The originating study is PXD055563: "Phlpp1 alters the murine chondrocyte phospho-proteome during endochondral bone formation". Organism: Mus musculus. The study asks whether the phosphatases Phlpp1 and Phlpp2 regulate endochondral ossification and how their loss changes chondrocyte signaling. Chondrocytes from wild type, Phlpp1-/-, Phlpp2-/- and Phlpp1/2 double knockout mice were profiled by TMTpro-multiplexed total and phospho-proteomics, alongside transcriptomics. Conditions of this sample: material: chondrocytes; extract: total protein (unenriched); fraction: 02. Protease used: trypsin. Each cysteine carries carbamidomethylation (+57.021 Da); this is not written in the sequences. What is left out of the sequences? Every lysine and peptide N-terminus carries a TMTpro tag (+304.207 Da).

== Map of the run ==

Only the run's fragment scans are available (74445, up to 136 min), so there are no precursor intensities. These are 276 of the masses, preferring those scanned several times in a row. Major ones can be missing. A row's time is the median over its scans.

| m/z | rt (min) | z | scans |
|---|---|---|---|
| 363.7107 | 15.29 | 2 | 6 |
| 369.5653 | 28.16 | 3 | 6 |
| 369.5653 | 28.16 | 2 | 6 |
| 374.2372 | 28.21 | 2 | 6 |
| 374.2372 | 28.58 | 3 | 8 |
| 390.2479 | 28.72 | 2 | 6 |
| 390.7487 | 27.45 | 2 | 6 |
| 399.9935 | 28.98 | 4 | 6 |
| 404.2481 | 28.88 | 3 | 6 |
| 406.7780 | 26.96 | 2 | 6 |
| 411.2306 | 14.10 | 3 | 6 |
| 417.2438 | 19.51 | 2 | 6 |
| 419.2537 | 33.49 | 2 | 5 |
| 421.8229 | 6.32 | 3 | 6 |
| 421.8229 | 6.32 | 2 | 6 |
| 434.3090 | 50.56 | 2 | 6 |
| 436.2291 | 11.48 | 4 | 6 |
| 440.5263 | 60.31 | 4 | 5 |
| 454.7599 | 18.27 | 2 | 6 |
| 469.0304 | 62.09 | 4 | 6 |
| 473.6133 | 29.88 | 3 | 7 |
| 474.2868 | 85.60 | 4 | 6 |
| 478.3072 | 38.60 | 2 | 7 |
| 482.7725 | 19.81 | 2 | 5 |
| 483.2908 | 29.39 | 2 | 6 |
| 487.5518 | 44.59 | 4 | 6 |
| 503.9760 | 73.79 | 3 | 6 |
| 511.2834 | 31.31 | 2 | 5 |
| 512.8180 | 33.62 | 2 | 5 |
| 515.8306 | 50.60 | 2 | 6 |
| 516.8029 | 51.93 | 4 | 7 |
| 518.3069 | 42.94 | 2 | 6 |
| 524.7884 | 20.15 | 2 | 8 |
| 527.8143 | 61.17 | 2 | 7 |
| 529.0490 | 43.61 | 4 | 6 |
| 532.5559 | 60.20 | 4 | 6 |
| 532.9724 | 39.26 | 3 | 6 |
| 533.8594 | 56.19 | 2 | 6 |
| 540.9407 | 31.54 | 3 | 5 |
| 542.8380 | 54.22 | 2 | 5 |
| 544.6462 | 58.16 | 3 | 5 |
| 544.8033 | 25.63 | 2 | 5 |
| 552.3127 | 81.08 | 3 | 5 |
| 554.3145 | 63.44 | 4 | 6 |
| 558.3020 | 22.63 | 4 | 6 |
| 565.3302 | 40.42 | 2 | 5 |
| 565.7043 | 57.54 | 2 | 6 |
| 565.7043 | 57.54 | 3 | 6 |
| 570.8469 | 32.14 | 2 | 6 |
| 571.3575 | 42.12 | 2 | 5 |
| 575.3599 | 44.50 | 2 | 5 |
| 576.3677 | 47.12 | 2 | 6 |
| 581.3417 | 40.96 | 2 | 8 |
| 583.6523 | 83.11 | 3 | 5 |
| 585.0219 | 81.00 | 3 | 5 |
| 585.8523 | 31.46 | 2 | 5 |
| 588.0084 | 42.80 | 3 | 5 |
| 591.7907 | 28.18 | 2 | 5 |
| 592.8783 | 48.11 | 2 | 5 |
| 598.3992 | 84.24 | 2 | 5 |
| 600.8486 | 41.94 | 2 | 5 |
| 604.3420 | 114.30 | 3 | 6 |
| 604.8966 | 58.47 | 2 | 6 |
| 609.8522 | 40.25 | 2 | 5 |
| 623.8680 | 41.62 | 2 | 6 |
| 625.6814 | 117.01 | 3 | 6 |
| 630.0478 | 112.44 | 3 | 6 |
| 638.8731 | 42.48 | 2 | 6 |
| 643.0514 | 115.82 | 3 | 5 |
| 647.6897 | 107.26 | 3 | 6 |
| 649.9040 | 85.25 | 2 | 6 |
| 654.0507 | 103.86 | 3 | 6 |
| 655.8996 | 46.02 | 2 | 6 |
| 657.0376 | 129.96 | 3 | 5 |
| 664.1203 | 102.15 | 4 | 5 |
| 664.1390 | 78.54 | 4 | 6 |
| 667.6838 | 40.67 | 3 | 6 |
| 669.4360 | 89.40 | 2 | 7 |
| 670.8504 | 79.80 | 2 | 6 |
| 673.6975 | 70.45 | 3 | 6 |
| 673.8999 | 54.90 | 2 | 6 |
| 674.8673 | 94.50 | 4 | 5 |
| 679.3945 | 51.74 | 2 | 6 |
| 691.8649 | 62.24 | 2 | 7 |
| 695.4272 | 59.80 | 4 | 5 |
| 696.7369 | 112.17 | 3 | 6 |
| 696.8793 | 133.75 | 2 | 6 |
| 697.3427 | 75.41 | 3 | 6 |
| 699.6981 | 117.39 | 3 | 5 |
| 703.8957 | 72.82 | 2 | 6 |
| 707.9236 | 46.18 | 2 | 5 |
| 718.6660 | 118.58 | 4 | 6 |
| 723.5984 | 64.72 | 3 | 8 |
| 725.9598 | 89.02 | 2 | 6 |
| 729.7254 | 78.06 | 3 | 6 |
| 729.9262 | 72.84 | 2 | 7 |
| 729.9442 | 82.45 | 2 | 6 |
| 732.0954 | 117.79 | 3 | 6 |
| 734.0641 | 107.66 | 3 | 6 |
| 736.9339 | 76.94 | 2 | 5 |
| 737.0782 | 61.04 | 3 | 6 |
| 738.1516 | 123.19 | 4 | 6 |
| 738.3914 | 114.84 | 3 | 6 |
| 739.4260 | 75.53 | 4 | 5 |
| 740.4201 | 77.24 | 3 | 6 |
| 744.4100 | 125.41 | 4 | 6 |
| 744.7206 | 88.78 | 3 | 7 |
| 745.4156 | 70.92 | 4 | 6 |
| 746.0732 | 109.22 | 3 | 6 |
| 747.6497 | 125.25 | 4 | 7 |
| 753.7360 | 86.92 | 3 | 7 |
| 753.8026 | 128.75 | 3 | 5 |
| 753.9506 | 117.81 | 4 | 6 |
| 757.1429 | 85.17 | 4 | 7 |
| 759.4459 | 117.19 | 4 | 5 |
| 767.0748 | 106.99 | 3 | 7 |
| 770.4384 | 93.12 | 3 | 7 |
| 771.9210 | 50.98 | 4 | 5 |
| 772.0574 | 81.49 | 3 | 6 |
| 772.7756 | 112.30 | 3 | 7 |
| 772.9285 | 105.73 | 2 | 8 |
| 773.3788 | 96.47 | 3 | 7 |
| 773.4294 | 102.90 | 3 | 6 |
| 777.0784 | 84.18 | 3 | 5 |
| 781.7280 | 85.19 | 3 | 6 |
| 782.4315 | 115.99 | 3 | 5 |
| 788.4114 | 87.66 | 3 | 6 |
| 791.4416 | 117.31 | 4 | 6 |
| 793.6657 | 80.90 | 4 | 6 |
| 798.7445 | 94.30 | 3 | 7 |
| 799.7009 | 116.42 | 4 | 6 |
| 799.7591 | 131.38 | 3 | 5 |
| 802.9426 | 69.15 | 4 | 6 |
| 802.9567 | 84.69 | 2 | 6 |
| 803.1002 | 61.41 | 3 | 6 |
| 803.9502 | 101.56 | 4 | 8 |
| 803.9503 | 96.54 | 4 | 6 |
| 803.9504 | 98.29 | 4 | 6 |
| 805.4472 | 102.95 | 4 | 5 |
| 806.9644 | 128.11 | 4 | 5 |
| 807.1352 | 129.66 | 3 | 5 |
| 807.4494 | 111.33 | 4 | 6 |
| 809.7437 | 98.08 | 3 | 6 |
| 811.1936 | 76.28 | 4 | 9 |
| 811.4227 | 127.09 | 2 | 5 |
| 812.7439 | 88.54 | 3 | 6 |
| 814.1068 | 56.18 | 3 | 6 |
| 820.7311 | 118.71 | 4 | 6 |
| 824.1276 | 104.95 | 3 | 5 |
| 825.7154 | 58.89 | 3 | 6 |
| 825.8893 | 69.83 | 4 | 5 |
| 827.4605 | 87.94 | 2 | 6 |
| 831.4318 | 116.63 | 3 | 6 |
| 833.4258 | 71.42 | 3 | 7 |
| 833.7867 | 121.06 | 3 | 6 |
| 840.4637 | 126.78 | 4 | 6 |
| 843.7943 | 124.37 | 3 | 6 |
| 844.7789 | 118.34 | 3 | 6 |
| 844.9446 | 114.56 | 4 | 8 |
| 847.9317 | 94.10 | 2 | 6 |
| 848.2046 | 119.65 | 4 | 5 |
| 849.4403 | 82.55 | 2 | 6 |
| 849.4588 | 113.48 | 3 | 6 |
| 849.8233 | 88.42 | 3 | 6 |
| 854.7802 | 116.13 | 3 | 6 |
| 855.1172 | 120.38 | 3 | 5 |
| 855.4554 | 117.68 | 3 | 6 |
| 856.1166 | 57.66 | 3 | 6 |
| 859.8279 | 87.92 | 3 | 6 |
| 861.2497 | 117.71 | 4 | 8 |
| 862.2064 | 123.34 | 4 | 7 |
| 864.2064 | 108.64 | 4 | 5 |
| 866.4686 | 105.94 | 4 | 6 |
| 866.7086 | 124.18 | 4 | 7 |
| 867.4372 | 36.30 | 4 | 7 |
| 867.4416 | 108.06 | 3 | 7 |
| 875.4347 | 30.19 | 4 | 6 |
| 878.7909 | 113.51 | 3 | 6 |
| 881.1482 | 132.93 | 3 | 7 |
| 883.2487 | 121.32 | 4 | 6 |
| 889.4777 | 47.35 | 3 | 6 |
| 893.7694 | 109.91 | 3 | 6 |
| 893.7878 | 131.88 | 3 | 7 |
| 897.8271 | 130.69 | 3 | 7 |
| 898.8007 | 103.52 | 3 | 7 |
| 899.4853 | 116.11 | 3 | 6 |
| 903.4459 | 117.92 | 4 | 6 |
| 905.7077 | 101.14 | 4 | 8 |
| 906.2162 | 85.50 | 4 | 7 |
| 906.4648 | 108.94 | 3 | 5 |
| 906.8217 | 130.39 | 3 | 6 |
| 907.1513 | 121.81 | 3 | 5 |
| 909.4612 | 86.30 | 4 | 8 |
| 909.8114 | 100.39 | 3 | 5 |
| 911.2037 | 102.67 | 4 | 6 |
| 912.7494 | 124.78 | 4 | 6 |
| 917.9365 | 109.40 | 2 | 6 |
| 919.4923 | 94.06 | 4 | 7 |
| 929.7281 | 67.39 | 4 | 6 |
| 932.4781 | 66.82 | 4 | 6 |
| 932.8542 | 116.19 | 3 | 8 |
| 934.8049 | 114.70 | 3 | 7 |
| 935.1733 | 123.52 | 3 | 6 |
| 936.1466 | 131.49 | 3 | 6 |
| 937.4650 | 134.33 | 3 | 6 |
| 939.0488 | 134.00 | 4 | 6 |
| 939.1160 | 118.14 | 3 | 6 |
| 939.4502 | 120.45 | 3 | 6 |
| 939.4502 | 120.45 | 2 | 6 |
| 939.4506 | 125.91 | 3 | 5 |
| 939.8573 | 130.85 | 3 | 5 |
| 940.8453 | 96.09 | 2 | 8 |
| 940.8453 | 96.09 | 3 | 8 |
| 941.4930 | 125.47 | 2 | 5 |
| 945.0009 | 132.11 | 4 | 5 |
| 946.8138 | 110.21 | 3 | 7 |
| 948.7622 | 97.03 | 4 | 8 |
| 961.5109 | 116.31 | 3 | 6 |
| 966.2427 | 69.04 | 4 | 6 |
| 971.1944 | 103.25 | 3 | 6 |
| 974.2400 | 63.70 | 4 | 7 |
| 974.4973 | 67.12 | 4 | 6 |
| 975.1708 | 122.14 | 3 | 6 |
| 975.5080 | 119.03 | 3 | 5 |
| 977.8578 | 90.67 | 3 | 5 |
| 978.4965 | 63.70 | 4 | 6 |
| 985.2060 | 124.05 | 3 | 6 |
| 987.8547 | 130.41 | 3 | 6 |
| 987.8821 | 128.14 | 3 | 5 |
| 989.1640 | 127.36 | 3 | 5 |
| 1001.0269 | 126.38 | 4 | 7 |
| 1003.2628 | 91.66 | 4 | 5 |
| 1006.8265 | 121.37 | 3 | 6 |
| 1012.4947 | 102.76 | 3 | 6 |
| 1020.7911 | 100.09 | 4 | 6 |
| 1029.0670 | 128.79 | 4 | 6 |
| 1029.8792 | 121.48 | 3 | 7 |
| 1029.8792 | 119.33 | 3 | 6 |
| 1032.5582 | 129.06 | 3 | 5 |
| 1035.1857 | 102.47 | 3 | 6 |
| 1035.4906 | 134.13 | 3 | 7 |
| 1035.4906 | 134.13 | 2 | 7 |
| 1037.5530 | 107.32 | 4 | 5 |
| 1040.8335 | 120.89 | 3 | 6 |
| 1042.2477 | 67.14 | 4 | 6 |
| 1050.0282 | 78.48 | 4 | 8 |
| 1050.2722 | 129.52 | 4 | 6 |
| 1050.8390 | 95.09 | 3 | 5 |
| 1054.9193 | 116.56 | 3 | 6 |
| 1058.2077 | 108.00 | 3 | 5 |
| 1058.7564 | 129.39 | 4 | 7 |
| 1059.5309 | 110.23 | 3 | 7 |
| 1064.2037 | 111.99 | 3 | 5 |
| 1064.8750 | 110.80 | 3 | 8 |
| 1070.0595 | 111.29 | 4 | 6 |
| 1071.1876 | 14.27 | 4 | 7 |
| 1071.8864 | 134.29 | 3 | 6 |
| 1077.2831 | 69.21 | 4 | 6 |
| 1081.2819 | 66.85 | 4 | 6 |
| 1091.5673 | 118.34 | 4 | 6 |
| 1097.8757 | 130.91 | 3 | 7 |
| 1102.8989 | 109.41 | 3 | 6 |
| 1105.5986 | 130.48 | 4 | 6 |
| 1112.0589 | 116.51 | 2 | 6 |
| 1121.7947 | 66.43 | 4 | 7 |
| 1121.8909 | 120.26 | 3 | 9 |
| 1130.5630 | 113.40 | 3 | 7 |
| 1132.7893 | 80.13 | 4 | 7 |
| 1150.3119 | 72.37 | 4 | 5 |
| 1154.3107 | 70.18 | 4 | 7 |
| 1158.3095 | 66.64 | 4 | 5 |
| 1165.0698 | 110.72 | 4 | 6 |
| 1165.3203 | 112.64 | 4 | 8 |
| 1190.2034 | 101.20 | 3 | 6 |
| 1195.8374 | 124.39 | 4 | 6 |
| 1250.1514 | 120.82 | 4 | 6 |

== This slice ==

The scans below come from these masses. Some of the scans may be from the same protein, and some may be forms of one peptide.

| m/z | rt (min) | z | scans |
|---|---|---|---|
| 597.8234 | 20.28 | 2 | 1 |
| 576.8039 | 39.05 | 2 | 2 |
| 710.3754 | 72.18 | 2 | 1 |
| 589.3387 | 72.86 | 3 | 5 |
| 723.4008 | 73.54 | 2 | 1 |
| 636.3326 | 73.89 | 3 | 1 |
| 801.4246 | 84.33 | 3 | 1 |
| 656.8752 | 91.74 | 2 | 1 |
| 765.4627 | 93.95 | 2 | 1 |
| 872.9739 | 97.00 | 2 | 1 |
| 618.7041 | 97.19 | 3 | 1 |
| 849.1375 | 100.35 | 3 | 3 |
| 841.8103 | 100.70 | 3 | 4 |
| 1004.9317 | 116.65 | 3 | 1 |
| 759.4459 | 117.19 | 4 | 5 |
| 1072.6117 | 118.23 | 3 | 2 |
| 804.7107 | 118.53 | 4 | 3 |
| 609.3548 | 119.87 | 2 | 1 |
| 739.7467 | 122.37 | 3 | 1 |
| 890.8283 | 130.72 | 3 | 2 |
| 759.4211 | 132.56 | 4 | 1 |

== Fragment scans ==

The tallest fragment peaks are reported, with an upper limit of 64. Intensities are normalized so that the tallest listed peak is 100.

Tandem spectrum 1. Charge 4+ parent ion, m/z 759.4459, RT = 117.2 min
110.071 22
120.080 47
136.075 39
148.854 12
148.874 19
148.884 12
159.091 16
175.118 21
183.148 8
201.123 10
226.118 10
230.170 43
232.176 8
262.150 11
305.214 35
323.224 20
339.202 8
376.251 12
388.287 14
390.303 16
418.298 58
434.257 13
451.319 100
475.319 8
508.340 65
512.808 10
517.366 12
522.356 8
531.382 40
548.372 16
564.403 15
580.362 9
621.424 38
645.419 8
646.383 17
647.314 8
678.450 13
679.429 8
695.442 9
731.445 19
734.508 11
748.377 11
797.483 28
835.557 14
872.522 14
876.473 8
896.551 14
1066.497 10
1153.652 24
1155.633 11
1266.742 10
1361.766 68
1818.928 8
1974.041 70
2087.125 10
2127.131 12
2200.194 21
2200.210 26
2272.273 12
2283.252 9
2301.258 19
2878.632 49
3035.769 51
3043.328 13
Fragment ions: 451.319 is y1+, 1974.041 is b12+, 508.340 is y2+, 418.298 is b1+, 120.080 is F immonium, 531.382 is b2+, 621.424 is y3+, 305.214 is whole tag, 797.483 is b9++, 2200.210 is b14+, 2301.258 is b15+, 390.303 is a1+, 835.557 is y5+, 678.450 is b3+, 734.508 is y4+, 2087.125 is b13+, 2283.252 is b15-H2O+, 580.362 is y8-NH3++, 522.356 is y7-H2O++
Assignment: IIFPAAEDKDQDLITIIGK, carrying a sodium ion in place of a proton (+21.982 Da) at an undetermined site [90%]

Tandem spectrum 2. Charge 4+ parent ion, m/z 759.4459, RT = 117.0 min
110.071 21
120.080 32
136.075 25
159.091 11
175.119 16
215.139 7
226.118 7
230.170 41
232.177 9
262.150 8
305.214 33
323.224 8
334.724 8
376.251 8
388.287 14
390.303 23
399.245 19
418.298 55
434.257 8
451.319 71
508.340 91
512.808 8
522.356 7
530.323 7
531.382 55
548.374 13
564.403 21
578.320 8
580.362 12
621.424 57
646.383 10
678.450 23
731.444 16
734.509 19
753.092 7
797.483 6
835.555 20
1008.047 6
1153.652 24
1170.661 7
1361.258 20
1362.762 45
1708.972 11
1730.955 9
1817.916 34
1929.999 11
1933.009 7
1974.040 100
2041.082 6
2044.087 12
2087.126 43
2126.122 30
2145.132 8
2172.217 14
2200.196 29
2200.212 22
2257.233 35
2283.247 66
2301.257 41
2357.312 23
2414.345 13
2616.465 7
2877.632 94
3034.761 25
The same precursor as scan 1 and at about the same time. The peaks in common include that scan's b13+, b14+, b15+, y1+, y2+, y3+, y4+ and y5+.
Fragment ions: 1974.040 is b12+, 508.340 is y2+, 451.319 is y1+, 2283.247 is b15-H2O+, 621.424 is y3+, 531.382 is b2+, 418.298 is b1+, 2087.126 is b13+, 2301.257 is b15+, 305.214 is whole tag, 120.080 is F immonium, 3034.761 is p+, 2357.312 is y16+, 678.450 is b3+, 390.303 is a1+, 2200.212 is b14+, 835.555 is y5+, 734.509 is y4+, 2172.217 is y14-NH3+, 2414.345 is b16+, 580.362 is y8-NH3++, 1730.955 is b10+, 522.356 is y7-H2O++, 215.139 is int IT, 797.483 is b9++
Assignment: IIFPAAEDKDQDLITIIGK plus a sodium ion in place of a proton (+21.982 Da), site not determined [90%]

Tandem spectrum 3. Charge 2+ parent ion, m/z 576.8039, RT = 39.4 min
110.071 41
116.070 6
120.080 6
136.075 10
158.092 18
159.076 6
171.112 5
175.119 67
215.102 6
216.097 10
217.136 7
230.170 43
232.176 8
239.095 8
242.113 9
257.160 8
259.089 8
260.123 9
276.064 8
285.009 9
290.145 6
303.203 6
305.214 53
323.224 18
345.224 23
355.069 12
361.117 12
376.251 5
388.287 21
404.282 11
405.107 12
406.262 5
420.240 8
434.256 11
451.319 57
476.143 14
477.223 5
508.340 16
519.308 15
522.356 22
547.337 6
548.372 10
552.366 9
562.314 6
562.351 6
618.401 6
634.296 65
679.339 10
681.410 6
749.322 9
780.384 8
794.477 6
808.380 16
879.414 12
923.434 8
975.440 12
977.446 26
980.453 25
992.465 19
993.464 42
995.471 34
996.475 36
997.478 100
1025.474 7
Fragment ions: 175.119 is y1+, 634.296 is y5+, 305.214 is whole tag, 345.224 is y3+, 158.092 is y1-NH3+, 808.380 is b4+, 519.308 is b2+, 476.143 is int DCEA, 879.414 is b5+, 405.107 is int DCE, 361.117 is int CEA, 404.282 is b1+, 679.339 is b3+, 749.322 is y6+, 257.160 is y2-NH3+, 780.384 is a4+
Assignment: VDCEAVR [99%]

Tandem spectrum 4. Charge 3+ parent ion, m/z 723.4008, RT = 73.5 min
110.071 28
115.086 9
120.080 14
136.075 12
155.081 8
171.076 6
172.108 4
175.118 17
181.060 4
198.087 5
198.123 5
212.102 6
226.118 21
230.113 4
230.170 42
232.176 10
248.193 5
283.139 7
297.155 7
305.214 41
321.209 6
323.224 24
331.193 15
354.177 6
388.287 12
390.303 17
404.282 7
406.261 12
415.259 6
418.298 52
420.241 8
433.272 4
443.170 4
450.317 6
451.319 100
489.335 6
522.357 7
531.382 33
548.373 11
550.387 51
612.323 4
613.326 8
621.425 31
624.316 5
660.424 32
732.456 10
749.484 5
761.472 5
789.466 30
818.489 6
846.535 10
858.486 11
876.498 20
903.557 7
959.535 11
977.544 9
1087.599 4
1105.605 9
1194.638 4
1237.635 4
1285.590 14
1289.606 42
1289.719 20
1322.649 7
Fragment ions: 451.319 is y1+, 418.298 is b1+, 550.387 is y2+, 305.214 is whole tag, 531.382 is b2+, 660.424 is b3+, 621.425 is y3+, 789.466 is b4+, 226.118 is int PQ, 876.498 is b5+, 390.303 is a1+, 858.486 is b5-H2O+, 959.535 is b6-H2O+, 732.456 is y4-NH3+, 846.535 is y5+, 977.544 is b6+, 1105.605 is b7+, 155.081 is int GP, 283.139 is int GPQ, 297.155 is int PQA, 1322.649 is b9+, 903.557 is y6+, 354.177 is int GPQA, 212.102 is int TQ-H2O, 415.259 is y5-NH3++, 761.472 is a4+, 198.123 is int PQ-CO, 749.484 is y4+, 1087.599 is b7-H2O+, 230.113 is int TQ, 443.170 is int QCGP
Assignment: IIEESTQCGPQAVK [99%]

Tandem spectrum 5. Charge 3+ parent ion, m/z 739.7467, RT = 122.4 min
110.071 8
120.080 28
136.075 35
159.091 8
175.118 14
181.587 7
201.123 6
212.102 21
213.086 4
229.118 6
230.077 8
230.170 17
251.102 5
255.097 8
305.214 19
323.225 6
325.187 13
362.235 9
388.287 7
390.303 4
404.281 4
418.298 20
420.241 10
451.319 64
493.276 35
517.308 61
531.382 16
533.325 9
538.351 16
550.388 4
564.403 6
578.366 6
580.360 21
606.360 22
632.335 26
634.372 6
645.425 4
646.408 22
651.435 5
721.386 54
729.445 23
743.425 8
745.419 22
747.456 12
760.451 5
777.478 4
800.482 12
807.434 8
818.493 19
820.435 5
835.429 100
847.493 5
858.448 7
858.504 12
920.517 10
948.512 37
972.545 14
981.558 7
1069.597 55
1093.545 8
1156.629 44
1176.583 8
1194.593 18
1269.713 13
Fragment ions: 835.429 is b5+, 517.308 is y5+, 1069.597 is y10+, 721.386 is b4+, 1156.629 is y11+, 948.512 is b6+, 493.276 is b2+, 632.335 is y6+, 745.419 is y7+, 606.360 is b3+, 212.102 is int PN, 305.214 is whole tag, 175.118 is y1+, 972.545 is y9+, 325.187 is int PNL, 1269.713 is y12+, 858.504 is y8+, 920.517 is a6+, 362.235 is b1+, 230.077 is int DN, 807.434 is a5+, 229.118 is int ID, 201.123 is int LS, 578.366 is a3+
Assignment: GMIDNLLSPNLIDGALTR [99%]

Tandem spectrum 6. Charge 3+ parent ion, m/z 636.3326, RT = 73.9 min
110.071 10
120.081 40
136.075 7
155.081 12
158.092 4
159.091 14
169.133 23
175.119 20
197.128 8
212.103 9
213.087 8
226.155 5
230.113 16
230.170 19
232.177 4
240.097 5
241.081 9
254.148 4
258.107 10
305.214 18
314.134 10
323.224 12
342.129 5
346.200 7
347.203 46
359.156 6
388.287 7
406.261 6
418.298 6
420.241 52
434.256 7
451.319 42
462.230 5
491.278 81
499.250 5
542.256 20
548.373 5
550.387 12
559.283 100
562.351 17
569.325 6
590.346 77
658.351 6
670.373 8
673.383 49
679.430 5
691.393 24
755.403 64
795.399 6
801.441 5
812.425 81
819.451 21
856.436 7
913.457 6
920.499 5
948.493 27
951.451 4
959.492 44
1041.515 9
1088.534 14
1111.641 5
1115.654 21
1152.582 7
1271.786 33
Fragment ions: 559.283 is y5+, 812.425 is y8+, 491.278 is b2+, 590.346 is b3+, 755.403 is y7+, 420.241 is b1+, 673.383 is b4-H2O+, 347.203 is y3+, 959.492 is y9+, 120.081 is F immonium, 948.493 is b6+, 691.393 is b4+, 169.133 is int PV-CO, 819.451 is b5+, 175.119 is y1+, 542.256 is y5-NH3+, 305.214 is whole tag, 562.351 is a3+, 230.113 is int TQ, 1088.534 is y10+, 155.081 is int GP, 314.134 is int PDT, 258.107 is int QE, 212.103 is int TQ-H2O, 197.128 is int PV, 213.087 is int PD, 1152.582 is b8+, 658.351 is y6+, 359.156 is int TQE, 795.399 is y8-NH3+, 801.441 is b5-H2O+, 462.230 is y4+, 920.499 is a6+, 240.097 is int QE-H2O, 158.092 is y1-NH3+, 254.148 is int GPV
Assignment: N(+0.98)AVTQEFGPVPDTAR [99%]

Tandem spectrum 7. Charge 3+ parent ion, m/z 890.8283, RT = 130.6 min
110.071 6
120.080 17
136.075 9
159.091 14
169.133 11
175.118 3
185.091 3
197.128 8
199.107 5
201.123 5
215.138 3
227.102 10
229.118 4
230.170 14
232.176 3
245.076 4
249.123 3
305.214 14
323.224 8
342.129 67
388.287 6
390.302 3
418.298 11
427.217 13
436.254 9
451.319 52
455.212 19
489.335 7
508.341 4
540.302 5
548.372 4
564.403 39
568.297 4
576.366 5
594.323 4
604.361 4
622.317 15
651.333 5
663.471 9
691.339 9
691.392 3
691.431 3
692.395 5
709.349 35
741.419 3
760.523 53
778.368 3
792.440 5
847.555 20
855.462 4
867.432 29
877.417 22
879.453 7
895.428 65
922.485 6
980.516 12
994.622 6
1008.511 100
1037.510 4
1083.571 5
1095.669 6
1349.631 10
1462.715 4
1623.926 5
Fragment ions: 1008.511 is b6+, 342.129 is int PED, 895.428 is b5+, 760.523 is y4+, 451.319 is y1+, 564.403 is y2+, 709.349 is b4+, 867.432 is a5+, 877.417 is b5-H2O+, 847.555 is y5+, 455.212 is int IPED, 120.080 is F immonium, 622.317 is b3+, 159.091 is W immonium, 305.214 is whole tag, 980.516 is a6+, 169.133 is int PV-CO, 227.102 is int PE, 1349.631 is b9+, 663.471 is y3+, 436.254 is b1+, 691.339 is b4-H2O+, 197.128 is int PV, 1095.669 is y7+, 994.622 is y6+, 199.107 is int PE-CO, 201.123 is int DL-CO, 568.297 is int PEDLL, 245.076 is int ED, 229.118 is int DL, 594.323 is a3+, 1462.715 is b10+, 185.091 is int SP, 215.138 is int LT, 249.123 is int TF
Assignment: MGESWIPEDLLTFSPVLK [99%]

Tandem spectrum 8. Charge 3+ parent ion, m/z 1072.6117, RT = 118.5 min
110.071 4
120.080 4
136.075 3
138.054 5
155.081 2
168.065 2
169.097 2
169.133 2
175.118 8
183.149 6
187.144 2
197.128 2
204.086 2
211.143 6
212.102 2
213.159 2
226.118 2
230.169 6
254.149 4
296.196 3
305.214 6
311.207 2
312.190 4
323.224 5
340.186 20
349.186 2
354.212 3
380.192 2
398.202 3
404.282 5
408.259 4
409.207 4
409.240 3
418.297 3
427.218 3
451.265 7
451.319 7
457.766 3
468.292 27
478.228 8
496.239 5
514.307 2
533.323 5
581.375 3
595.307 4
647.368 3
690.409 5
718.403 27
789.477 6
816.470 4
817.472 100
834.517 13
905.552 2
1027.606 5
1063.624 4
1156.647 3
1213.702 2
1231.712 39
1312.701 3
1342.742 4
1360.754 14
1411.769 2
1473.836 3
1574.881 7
Fragment ions: 817.472 is b6+, 1231.712 is y13+, 718.403 is b5+, 468.292 is y4+, 340.186 is int PLE, 1360.754 is y14+, 834.517 is y8+, 175.118 is y1+, 451.265 is y4-NH3+, 1574.881 is y16+, 183.149 is int PL-CO, 789.477 is a6+, 305.214 is whole tag, 211.143 is int PL, 404.282 is b1+, 690.409 is a5+, 533.323 is b2+, 1027.606 is b8+, 254.149 is int PGV, 1063.624 is y11+, 1342.742 is y14-H2O+, 427.218 is int PLES, 647.368 is b4+, 1312.701 is b11-H2O+, 581.375 is y5+, 1156.647 is b9+, 354.212 is y3-NH3+, 1473.836 is y15+, 398.202 is int PAGTA, 169.133 is int VP-CO, 1213.702 is y13-H2O+, 905.552 is y9+, 169.097 is int PA, 197.128 is int VP, 213.159 is int VL, 226.118 is int PAG, 155.081 is int PG, 1411.769 is b12-H2O+
Assignment: VEGGAVPLESSVLVTIEPAGTAPGVIPPVR [99%]

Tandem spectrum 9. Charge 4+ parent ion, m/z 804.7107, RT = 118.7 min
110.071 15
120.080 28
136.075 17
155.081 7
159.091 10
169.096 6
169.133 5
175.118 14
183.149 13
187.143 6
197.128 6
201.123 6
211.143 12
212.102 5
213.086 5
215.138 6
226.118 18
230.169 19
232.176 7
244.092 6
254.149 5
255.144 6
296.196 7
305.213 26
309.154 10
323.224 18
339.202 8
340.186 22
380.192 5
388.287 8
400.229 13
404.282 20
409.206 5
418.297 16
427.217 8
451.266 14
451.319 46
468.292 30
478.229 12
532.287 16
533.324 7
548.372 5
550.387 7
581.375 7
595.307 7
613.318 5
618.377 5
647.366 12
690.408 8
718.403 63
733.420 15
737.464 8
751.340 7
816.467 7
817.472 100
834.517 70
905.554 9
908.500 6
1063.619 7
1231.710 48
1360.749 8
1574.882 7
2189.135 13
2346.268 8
The same neutral mass as scan 8, at another charge and at about the same time. The peaks in common include that scan's y4+, y5+, y8+, y9+, y11+, y13+, y14+ and y16+.
Fragment ions: 817.472 is b6+, 834.517 is y8+, 718.403 is b5+, 1231.710 is y13+, 468.292 is y4+, 305.213 is whole tag, 340.186 is int PLE, 404.282 is b1+, 226.118 is int PAG, 451.266 is y4-NH3+, 175.118 is y1+, 183.149 is int PL-CO, 211.143 is int PL, 647.366 is b4+, 905.554 is y9+, 690.408 is a5+, 1360.749 is y14+, 427.217 is int PLES, 737.464 is y7+, 155.081 is int PG, 581.375 is y5+, 1574.882 is y16+, 1063.619 is y11+, 533.324 is b2+, 244.092 is int EGG, 197.128 is int VP, 169.096 is int PA, 215.138 is int TI, 187.143 is int TI-CO, 201.123 is int VT, 613.318 is int PLESSV, 169.133 is int VP-CO, 254.149 is int PGV
Assignment: VEGGAVPLESSVLVTIEPAGTAPGVIPPVR [99%]

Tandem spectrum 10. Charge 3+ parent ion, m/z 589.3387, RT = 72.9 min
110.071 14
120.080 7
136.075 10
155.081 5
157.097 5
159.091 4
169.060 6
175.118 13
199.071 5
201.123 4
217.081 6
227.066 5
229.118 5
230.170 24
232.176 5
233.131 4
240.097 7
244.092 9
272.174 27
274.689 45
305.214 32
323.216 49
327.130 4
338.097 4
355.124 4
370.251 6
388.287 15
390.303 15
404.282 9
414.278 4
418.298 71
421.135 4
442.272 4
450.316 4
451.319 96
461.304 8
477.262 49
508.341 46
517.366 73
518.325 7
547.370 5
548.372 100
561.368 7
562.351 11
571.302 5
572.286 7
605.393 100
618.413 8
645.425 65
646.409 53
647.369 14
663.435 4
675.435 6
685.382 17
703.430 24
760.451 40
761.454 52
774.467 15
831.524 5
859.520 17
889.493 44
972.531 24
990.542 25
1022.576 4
Fragment ions: 548.372 is y2+, 451.319 is y1+, 517.366 is b2+, 418.298 is b1+, 645.425 is y3+, 646.409 is b3+, 323.216 is y3++, 274.689 is y2++, 889.493 is b5+, 305.214 is whole tag, 990.542 is b6+, 972.531 is b6-H2O+, 390.303 is a1+, 774.467 is b4+, 244.092 is int QD, 618.413 is a3+, 217.081 is int DT, 199.071 is int DT-H2O, 229.118 is int VE, 201.123 is int VE-CO
Assignment: IVEQDTMPPK [99%]
Apparently also in the isolation window: GDIIGVEGNPGK, 3+, precursor 588.68. Ions: 477.262 is b2+, 508.341 is y2+, 605.393 is y3+, 703.430 is b4+, 760.451 is b5+, 859.520 is b6+

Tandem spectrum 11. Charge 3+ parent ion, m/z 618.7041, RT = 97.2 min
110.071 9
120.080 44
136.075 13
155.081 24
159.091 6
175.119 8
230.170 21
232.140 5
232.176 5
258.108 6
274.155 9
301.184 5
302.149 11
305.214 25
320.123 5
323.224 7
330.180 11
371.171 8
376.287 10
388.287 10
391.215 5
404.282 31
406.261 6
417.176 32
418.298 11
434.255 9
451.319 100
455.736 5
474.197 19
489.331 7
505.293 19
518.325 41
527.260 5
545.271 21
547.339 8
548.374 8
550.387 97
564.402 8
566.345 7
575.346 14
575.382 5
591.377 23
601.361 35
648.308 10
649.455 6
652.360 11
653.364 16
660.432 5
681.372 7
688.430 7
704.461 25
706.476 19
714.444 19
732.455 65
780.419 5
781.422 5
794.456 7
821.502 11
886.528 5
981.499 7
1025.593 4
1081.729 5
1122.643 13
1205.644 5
Fragment ions: 451.319 is y1+, 550.387 is y2+, 732.455 is b4+, 120.080 is F immonium, 518.325 is b2+, 601.361 is b3-H2O+, 417.176 is int PGFD, 404.282 is b1+, 704.461 is a4+, 305.214 is whole tag, 155.081 is int PG, 591.377 is a3+, 714.444 is b4-H2O+, 474.197 is int PGFDG, 706.476 is y4+, 1122.643 is y8+, 821.502 is y5+, 302.149 is int PGF, 376.287 is a1+, 649.455 is y3+, 886.528 is b6+, 320.123 is int GFD, 1205.644 is b9+, 1025.593 is y7+
Assignment: VNTIPGFDGVVK [99%]

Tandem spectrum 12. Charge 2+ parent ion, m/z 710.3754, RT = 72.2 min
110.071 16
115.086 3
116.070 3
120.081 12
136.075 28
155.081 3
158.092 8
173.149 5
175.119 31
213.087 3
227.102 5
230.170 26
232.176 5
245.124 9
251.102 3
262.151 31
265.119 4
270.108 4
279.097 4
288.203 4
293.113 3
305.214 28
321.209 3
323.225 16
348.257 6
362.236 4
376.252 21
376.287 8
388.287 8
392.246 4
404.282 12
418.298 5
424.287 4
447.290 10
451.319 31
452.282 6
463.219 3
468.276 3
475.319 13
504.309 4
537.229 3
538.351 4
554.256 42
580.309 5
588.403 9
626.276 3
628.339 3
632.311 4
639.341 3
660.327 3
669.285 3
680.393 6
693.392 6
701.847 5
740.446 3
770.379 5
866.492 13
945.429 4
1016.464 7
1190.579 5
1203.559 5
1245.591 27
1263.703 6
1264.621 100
Fragment ions: 554.256 is y4+, 175.119 is y1+, 262.151 is y2+, 136.075 is Y immonium, 305.214 is whole tag, 866.492 is b5+, 475.319 is b2+, 404.282 is b1+, 588.403 is b3+, 245.124 is y2-NH3+, 158.092 is y1-NH3+, 376.287 is a1+, 1016.464 is y8+, 945.429 is y7+, 669.285 is y5+, 463.219 is int ALYD, 537.229 is y4-NH3+
Assignment: VALYDYESR [99%]

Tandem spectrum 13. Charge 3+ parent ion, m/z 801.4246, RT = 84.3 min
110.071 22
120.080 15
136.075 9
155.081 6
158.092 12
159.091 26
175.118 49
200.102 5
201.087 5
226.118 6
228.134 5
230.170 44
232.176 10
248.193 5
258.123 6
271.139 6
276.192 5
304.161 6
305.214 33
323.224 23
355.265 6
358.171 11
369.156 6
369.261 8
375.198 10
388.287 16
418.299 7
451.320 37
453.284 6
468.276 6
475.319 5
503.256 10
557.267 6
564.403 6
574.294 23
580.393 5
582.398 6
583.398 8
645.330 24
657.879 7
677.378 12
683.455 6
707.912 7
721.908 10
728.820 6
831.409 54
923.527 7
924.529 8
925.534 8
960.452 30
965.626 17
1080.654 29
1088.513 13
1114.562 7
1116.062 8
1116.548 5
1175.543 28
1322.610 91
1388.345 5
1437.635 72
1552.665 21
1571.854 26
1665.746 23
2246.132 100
Fragment ions: 1322.610 is y11+, 1437.635 is y12+, 831.409 is y7+, 175.118 is y1+, 305.214 is whole tag, 960.452 is y8+, 1080.654 is b4+, 1175.543 is y10+, 159.091 is W immonium, 1571.854 is b8+, 645.330 is y6+, 1665.746 is y14+, 574.294 is y5+, 1552.665 is y13+, 965.626 is b3+, 120.080 is F immonium, 1088.513 is y9+, 158.092 is y1-NH3+, 358.171 is y3-NH3+, 375.198 is y3+, 503.256 is y4+, 721.908 is b7++, 369.261 is b1++, 657.879 is b6++, 271.139 is int AAQ, 304.161 is y2+, 557.267 is y5-NH3+, 258.123 is int WA, 200.102 is int AQ, 201.087 is int AE
Assignment: KIDDFSQEWAAQAER [99%]

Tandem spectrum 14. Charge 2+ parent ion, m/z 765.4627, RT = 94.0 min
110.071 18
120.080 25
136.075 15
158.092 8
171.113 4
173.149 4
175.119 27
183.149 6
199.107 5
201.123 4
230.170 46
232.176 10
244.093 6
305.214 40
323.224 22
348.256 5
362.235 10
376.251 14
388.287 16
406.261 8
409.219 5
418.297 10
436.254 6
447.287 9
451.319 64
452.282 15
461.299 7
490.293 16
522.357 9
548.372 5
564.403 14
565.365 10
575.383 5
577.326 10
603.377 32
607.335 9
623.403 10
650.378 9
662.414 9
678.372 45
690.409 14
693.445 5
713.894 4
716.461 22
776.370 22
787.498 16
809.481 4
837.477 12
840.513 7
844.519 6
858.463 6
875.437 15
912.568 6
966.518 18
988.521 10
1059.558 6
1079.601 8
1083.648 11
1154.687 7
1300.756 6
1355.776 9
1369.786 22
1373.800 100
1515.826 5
Fragment ions: 451.319 is y1+, 305.214 is whole tag, 120.080 is F immonium, 966.518 is b7+, 564.403 is y2+, 690.409 is b5+, 837.477 is b6+, 577.326 is b4+, 362.235 is b1+, 662.414 is a5+, 1079.601 is b8+, 840.513 is y4+, 693.445 is y3+, 809.481 is a6+
Assignment: GGTGLFELK [99%]

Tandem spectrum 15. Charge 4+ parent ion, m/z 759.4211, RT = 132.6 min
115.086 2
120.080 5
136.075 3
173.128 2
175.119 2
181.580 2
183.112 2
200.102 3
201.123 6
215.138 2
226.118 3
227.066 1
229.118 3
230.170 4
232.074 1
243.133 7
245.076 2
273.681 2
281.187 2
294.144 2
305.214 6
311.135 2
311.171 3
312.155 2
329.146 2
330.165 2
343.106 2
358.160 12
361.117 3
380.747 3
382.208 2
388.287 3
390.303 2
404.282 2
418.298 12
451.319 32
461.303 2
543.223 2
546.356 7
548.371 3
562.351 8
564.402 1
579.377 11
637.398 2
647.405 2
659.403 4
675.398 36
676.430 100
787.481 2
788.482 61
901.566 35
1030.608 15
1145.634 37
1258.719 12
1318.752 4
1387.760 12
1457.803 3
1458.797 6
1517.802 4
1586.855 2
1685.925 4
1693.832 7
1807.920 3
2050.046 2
Fragment ions: 676.430 is y3+, 788.482 is b4+, 1145.634 is b7+, 675.398 is b3+, 901.566 is b5+, 451.319 is y1+, 1030.608 is b6+, 358.160 is int IED, 418.298 is b1+, 1387.760 is b9+, 1258.719 is b8+, 579.377 is y2+, 562.351 is y2-NH3+, 546.356 is b2+, 243.133 is int EI, 201.123 is int VT, 305.214 is whole tag, 1458.797 is b10+, 1685.925 is b12+, 659.403 is y3-NH3+, 229.118 is int DL, 226.118 is int PQ, 200.102 is int AQ, 361.117 is int ECA, 183.112 is int VT-H2O, 330.165 is int TVE, 173.128 is int VT-CO, 312.155 is int TVE-H2O, 647.405 is a3+, 245.076 is int ED, 329.146 is int EAQ, 343.106 is int ECA-H2O, 311.135 is int EAQ-H2O, 1586.855 is b11+, 390.303 is a1+, 215.138 is int EI-CO, 227.066 is int ED-H2O, 232.074 is int CA
Assignment: IQEIIEDLEAQVTVECAIPQK [99%]

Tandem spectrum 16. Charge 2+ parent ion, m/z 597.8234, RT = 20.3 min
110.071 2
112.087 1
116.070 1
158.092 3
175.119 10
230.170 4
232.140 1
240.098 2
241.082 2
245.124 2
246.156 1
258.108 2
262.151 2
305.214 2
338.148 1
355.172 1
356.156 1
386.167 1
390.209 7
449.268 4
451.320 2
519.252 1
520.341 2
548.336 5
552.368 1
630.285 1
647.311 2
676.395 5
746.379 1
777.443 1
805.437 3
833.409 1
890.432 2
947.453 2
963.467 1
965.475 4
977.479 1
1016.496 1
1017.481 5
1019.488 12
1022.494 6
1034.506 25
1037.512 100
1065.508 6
Fragment ions: 175.119 is y1+, 548.336 is b3+, 449.268 is b2+, 158.092 is y1-NH3+, 647.311 is y6+, 305.214 is whole tag, 520.341 is a3+, 262.151 is y2+, 245.124 is y2-NH3+, 112.087 is R-NH3 immonium, 630.285 is y6-NH3+, 746.379 is y7+, 833.409 is y8+
Assignment: GSVAEQGSR [70%] / GSVAEGQSR [10%]
These differ by one swap of neighbours.

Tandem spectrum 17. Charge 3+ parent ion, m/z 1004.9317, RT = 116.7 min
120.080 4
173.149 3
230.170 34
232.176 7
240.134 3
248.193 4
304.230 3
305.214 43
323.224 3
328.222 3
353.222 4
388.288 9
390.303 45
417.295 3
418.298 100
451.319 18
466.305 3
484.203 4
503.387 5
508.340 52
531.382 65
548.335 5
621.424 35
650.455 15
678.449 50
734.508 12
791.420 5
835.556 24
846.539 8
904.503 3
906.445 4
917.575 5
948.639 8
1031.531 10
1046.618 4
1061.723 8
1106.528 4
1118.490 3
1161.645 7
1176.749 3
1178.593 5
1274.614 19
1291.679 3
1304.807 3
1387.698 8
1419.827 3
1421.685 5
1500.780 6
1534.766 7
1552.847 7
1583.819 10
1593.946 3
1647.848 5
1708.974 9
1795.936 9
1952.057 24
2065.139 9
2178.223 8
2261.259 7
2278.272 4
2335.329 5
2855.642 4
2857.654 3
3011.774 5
Compared with scan 1, the neutral mass is about 21.98 Da lighter. Shared peaks include scan 1's b1+, b2+, b3+, y1+, y2+, y3+, y4+ and y5+. Shifted by that mass: that scan's b12+ to 1952.057, b13+ to 2065.139, b14+ to 2178.223.
Fragment ions: 418.298 is b1+, 531.382 is b2+, 508.340 is y2+, 678.449 is b3+, 390.303 is a1+, 305.214 is whole tag, 621.424 is y3+, 1952.057 is b12+, 835.556 is y5+, 451.319 is y1+, 650.455 is a3+, 734.508 is y4+, 2065.139 is b13+, 1708.974 is b10+, 2178.223 is b14+, 846.539 is b5+, 1061.723 is y7+, 948.639 is y6+, 1161.645 is b8+, 2261.259 is b15-H2O+, 2335.329 is y16+, 917.575 is b6+, 548.335 is int DK, 503.387 is a2+, 791.420 is int DKDQ, 1046.618 is b7+, 120.080 is F immonium, 484.203 is int PAAED, 1593.946 is b9+, 1176.749 is y8+, 466.305 is y6-NH3++, 1304.807 is y9+, 328.222 is int LIT, 240.134 is int PAA, 1419.827 is y10+
Assignment: IIFPAAEDKDQDLITIIGK [99%]

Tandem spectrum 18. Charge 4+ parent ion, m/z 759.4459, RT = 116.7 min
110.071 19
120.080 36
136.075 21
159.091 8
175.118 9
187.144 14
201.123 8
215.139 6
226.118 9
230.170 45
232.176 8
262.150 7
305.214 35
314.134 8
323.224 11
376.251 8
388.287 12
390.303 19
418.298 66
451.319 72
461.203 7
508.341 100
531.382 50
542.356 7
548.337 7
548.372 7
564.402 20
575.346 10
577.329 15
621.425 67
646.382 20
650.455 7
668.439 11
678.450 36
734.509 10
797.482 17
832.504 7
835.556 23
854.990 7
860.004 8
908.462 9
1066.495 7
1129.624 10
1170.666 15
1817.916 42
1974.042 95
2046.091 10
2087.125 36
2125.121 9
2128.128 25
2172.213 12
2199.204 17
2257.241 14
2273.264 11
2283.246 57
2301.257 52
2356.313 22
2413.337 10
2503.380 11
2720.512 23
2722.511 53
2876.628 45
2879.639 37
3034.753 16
The same precursor as scan 1. A modification may sit on another residue here, which would move the fragments between the two sites. The peaks in common include that scan's b12+, b13+, b15+, y1+, y2+, y3+, y4+ and y5+.
Fragment ions: 508.341 is y2+, 1974.042 is b12+, 451.319 is y1+, 621.425 is y3+, 418.298 is b1+, 2283.246 is b15-H2O+, 2301.257 is b15+, 531.382 is b2+, 2087.125 is b13+, 678.450 is b3+, 120.080 is F immonium, 305.214 is whole tag, 835.556 is y5+, 390.303 is a1+, 797.482 is b9++, 3034.753 is p+, 187.144 is int IT-CO, 2172.213 is y14-NH3+, 2273.264 is a15+, 734.509 is y4+, 548.337 is int DK, 854.990 is b10++, 650.455 is a3+, 215.139 is int IT
Assignment: IIFPAAEDKDQDLITIIGK + a sodium ion in place of a proton (+21.982 Da) (site open) [90%]

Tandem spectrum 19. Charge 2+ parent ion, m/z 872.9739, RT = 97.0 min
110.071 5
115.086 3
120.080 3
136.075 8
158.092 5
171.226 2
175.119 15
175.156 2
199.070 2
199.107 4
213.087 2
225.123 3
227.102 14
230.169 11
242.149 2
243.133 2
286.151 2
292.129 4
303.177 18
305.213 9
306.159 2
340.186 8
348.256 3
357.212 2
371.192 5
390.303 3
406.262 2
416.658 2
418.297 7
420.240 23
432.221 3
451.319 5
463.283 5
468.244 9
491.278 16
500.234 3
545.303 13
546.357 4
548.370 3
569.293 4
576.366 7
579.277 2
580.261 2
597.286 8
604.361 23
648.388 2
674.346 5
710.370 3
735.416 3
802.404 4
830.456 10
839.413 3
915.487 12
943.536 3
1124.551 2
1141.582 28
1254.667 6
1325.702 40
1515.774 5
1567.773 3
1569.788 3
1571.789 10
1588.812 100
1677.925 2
Fragment ions: 1325.702 is y12+, 1141.582 is y10+, 604.361 is b3+, 420.240 is b1+, 303.177 is y3+, 491.278 is b2+, 175.119 is y1+, 227.102 is int PE, 545.303 is y5+, 915.487 is y8+, 830.456 is b5+, 468.244 is int PELQ, 305.213 is whole tag, 340.186 is int LPE, 597.286 is int PELQE, 576.366 is a3+, 1254.667 is y11+, 674.346 is y6+, 371.192 is int ELQ, 158.092 is y1-NH3+, 463.283 is a2+, 802.404 is y7+, 199.107 is int PE-CO, 500.234 is int ELQE, 943.536 is b6+, 225.123 is int EL-H2O, 710.370 is int PELQEL, 432.221 is y4+, 1124.551 is y10-NH3+, 286.151 is y3-NH3+, 243.133 is int EL, 242.149 is int LQ
Assignment: DALPELQELEAGR [99%]

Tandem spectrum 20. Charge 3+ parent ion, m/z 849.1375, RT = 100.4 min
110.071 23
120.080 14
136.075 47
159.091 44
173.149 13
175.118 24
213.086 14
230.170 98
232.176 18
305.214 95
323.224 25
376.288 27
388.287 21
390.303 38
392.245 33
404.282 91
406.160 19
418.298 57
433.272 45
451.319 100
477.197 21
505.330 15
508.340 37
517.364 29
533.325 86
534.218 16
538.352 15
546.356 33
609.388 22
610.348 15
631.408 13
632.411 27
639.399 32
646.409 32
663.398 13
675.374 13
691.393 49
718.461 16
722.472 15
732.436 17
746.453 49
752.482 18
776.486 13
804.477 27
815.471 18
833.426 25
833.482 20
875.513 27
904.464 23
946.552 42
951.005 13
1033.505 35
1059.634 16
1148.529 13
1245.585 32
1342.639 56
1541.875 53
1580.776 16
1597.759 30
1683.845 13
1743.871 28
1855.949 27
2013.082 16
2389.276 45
Fragment ions: 451.319 is y1+, 305.214 is whole tag, 533.325 is b2+, 418.298 is b1+, 390.303 is a1+, 508.340 is y2+, 646.409 is b3+, 1597.759 is b12+, 609.388 is y3+, 2013.082 is y16+, 722.472 is y4+, 505.330 is a2+
Assignment: IDLPAENSNSETIIITGK and a sodium ion in place of a proton (+21.982 Da), position not fixed by the fragments [40%]

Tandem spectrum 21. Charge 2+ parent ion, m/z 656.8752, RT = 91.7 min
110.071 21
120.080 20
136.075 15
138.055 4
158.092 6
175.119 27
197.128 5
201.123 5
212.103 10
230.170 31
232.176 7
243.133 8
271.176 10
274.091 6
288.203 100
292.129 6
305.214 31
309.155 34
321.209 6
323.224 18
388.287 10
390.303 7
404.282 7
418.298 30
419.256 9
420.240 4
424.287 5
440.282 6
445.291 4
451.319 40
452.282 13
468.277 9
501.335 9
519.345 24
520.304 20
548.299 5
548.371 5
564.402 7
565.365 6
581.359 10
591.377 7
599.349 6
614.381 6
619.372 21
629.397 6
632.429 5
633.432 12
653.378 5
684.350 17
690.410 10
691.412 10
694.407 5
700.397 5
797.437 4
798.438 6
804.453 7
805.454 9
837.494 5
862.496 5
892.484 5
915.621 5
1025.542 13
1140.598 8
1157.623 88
Fragment ions: 288.203 is y2+, 305.214 is whole tag, 175.119 is y1+, 684.350 is b3+, 136.075 is Y immonium, 1025.542 is b6+, 271.176 is y2-NH3+, 468.277 is b1+, 440.282 is a1+, 629.397 is y5+, 158.092 is y1-NH3+, 797.437 is b4+
Assignment: YSEILDLR [95%]

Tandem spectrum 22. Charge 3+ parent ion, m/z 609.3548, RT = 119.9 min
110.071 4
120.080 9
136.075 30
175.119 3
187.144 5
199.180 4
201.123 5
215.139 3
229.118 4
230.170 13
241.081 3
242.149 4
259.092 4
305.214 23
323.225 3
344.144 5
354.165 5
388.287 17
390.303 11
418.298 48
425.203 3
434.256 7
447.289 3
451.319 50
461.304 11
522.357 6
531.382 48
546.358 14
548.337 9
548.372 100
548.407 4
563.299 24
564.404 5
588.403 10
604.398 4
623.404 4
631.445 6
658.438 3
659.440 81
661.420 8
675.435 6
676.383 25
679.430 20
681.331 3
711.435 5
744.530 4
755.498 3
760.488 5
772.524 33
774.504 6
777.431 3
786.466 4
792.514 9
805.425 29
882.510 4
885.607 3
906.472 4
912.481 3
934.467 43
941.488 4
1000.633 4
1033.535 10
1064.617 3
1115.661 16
Fragment ions: nothing assigned
Assignment: unidentified
Several fragments fit a peptide of similar m/z: IIQLLDDYPK, 3+, precursor 609.37. Ions: 451.319 is y1+, 531.382 is b2+, 548.372 is y2+, 659.440 is b3+, 711.435 is y3+, 772.524 is b4+, 885.607 is b5+, 941.488 is y5+, 1000.633 is b6+, 1115.661 is b7+

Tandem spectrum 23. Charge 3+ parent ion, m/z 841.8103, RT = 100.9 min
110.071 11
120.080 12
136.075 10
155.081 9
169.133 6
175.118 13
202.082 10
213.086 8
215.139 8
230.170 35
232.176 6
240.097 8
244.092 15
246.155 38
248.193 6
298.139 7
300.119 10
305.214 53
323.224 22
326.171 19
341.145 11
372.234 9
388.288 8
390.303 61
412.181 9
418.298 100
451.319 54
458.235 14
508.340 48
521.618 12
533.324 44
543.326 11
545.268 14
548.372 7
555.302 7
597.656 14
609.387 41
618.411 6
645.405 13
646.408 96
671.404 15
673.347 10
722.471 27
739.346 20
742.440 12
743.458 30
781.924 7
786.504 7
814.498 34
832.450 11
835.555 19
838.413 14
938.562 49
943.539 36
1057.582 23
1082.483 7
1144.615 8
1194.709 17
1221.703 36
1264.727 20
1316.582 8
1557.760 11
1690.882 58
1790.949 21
Fragment ions: 418.298 is b1+, 646.408 is b3+, 390.303 is a1+, 451.319 is y1+, 305.214 is whole tag, 508.340 is y2+, 533.324 is b2+, 609.387 is y3+, 943.539 is b6+, 814.498 is b5+, 743.458 is b4+, 722.471 is y4+, 1057.582 is b7+, 835.555 is y5+, 326.171 is int DLP, 244.092 is int EN, 1557.760 is b12-H2O+, 202.082 is int NS, 412.181 is int PAEN, 215.139 is int TI, 1144.615 is b8+, 298.139 is int PAE, 786.504 is a5+, 618.411 is a3+
Assignment: IDLPAENSNSETIIITGK [99%]

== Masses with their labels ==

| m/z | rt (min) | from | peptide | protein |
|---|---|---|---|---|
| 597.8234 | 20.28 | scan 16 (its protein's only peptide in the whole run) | GSVAEQGSR (uncertain) | Efcab5, if the peptide is right (rests on one peptide) |
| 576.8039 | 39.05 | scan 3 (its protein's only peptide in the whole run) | VDCEAVR | Sirt1 (rests on one peptide) |
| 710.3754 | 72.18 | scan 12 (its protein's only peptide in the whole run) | VALYDYESR | Src (rests on one peptide) |
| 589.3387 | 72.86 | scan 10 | IVEQDTMPPK | Ddx3x (or a close relative) |
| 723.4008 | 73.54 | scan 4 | IIEESTQCGPQAVK | Polr1a |
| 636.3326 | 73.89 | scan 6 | N(+0.98)AVTQEFGPVPDTAR | Aco2 |
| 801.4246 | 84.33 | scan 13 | KIDDFSQEWAAQAER | Polr1a |
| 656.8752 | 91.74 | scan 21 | YSEILDLR | Polr1a |
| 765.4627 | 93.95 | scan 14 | GGTGLFELK | Polr1a |
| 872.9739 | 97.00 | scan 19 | DALPELQELEAGR | Slx9 |
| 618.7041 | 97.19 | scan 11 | VNTIPGFDGVVK | Pcca |
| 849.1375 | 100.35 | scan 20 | IDLPAENSNSETIIITGK plus a sodium ion in place of a proton (+21.982 Da), site not determined (only a guess) | Hdlbp, if the peptide is right |
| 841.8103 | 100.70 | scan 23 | IDLPAENSNSETIIITGK | Hdlbp |
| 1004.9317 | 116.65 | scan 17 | IIFPAAEDKDQDLITIIGK | Hdlbp |
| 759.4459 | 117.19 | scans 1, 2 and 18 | IIFPAAEDKDQDLITIIGK, carrying a sodium ion in place of a proton (+21.982 Da) at an undetermined site | Hdlbp |
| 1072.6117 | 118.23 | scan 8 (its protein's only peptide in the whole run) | VEGGAVPLESSVLVTIEPAGTAPGVIPPVR | Hspg2 (rests on one peptide) |
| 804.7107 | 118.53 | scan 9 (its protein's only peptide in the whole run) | VEGGAVPLESSVLVTIEPAGTAPGVIPPVR | Hspg2 (rests on one peptide) |
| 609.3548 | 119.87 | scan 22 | unlabelled | - |
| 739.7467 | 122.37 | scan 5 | GMIDNLLSPNLIDGALTR | Serpine2 |
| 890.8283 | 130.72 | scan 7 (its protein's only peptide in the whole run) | MGESWIPEDLLTFSPVLK | Cox15 (rests on one peptide) |
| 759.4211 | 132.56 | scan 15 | IQEIIEDLEAQVTVECAIPQK | Hdlbp |

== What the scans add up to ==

- Scans 1, 2, 15, 17, 18 and 23: 3 peptides of Vigilin (Hdlbp, Q8VDJ3). These scans cover residues 615-632, 761-779 and 863-883 of its 1268 residues. Scan 20 may belong here too.
- Scans 4, 13, 14 and 21: 4 peptides of DNA-directed RNA polymerase I subunit RPA1 (Polr1a, O35134). These scans cover residues 822-835, 1173-1187, 1588-1595 and 1705-1713 of its 1717 residues.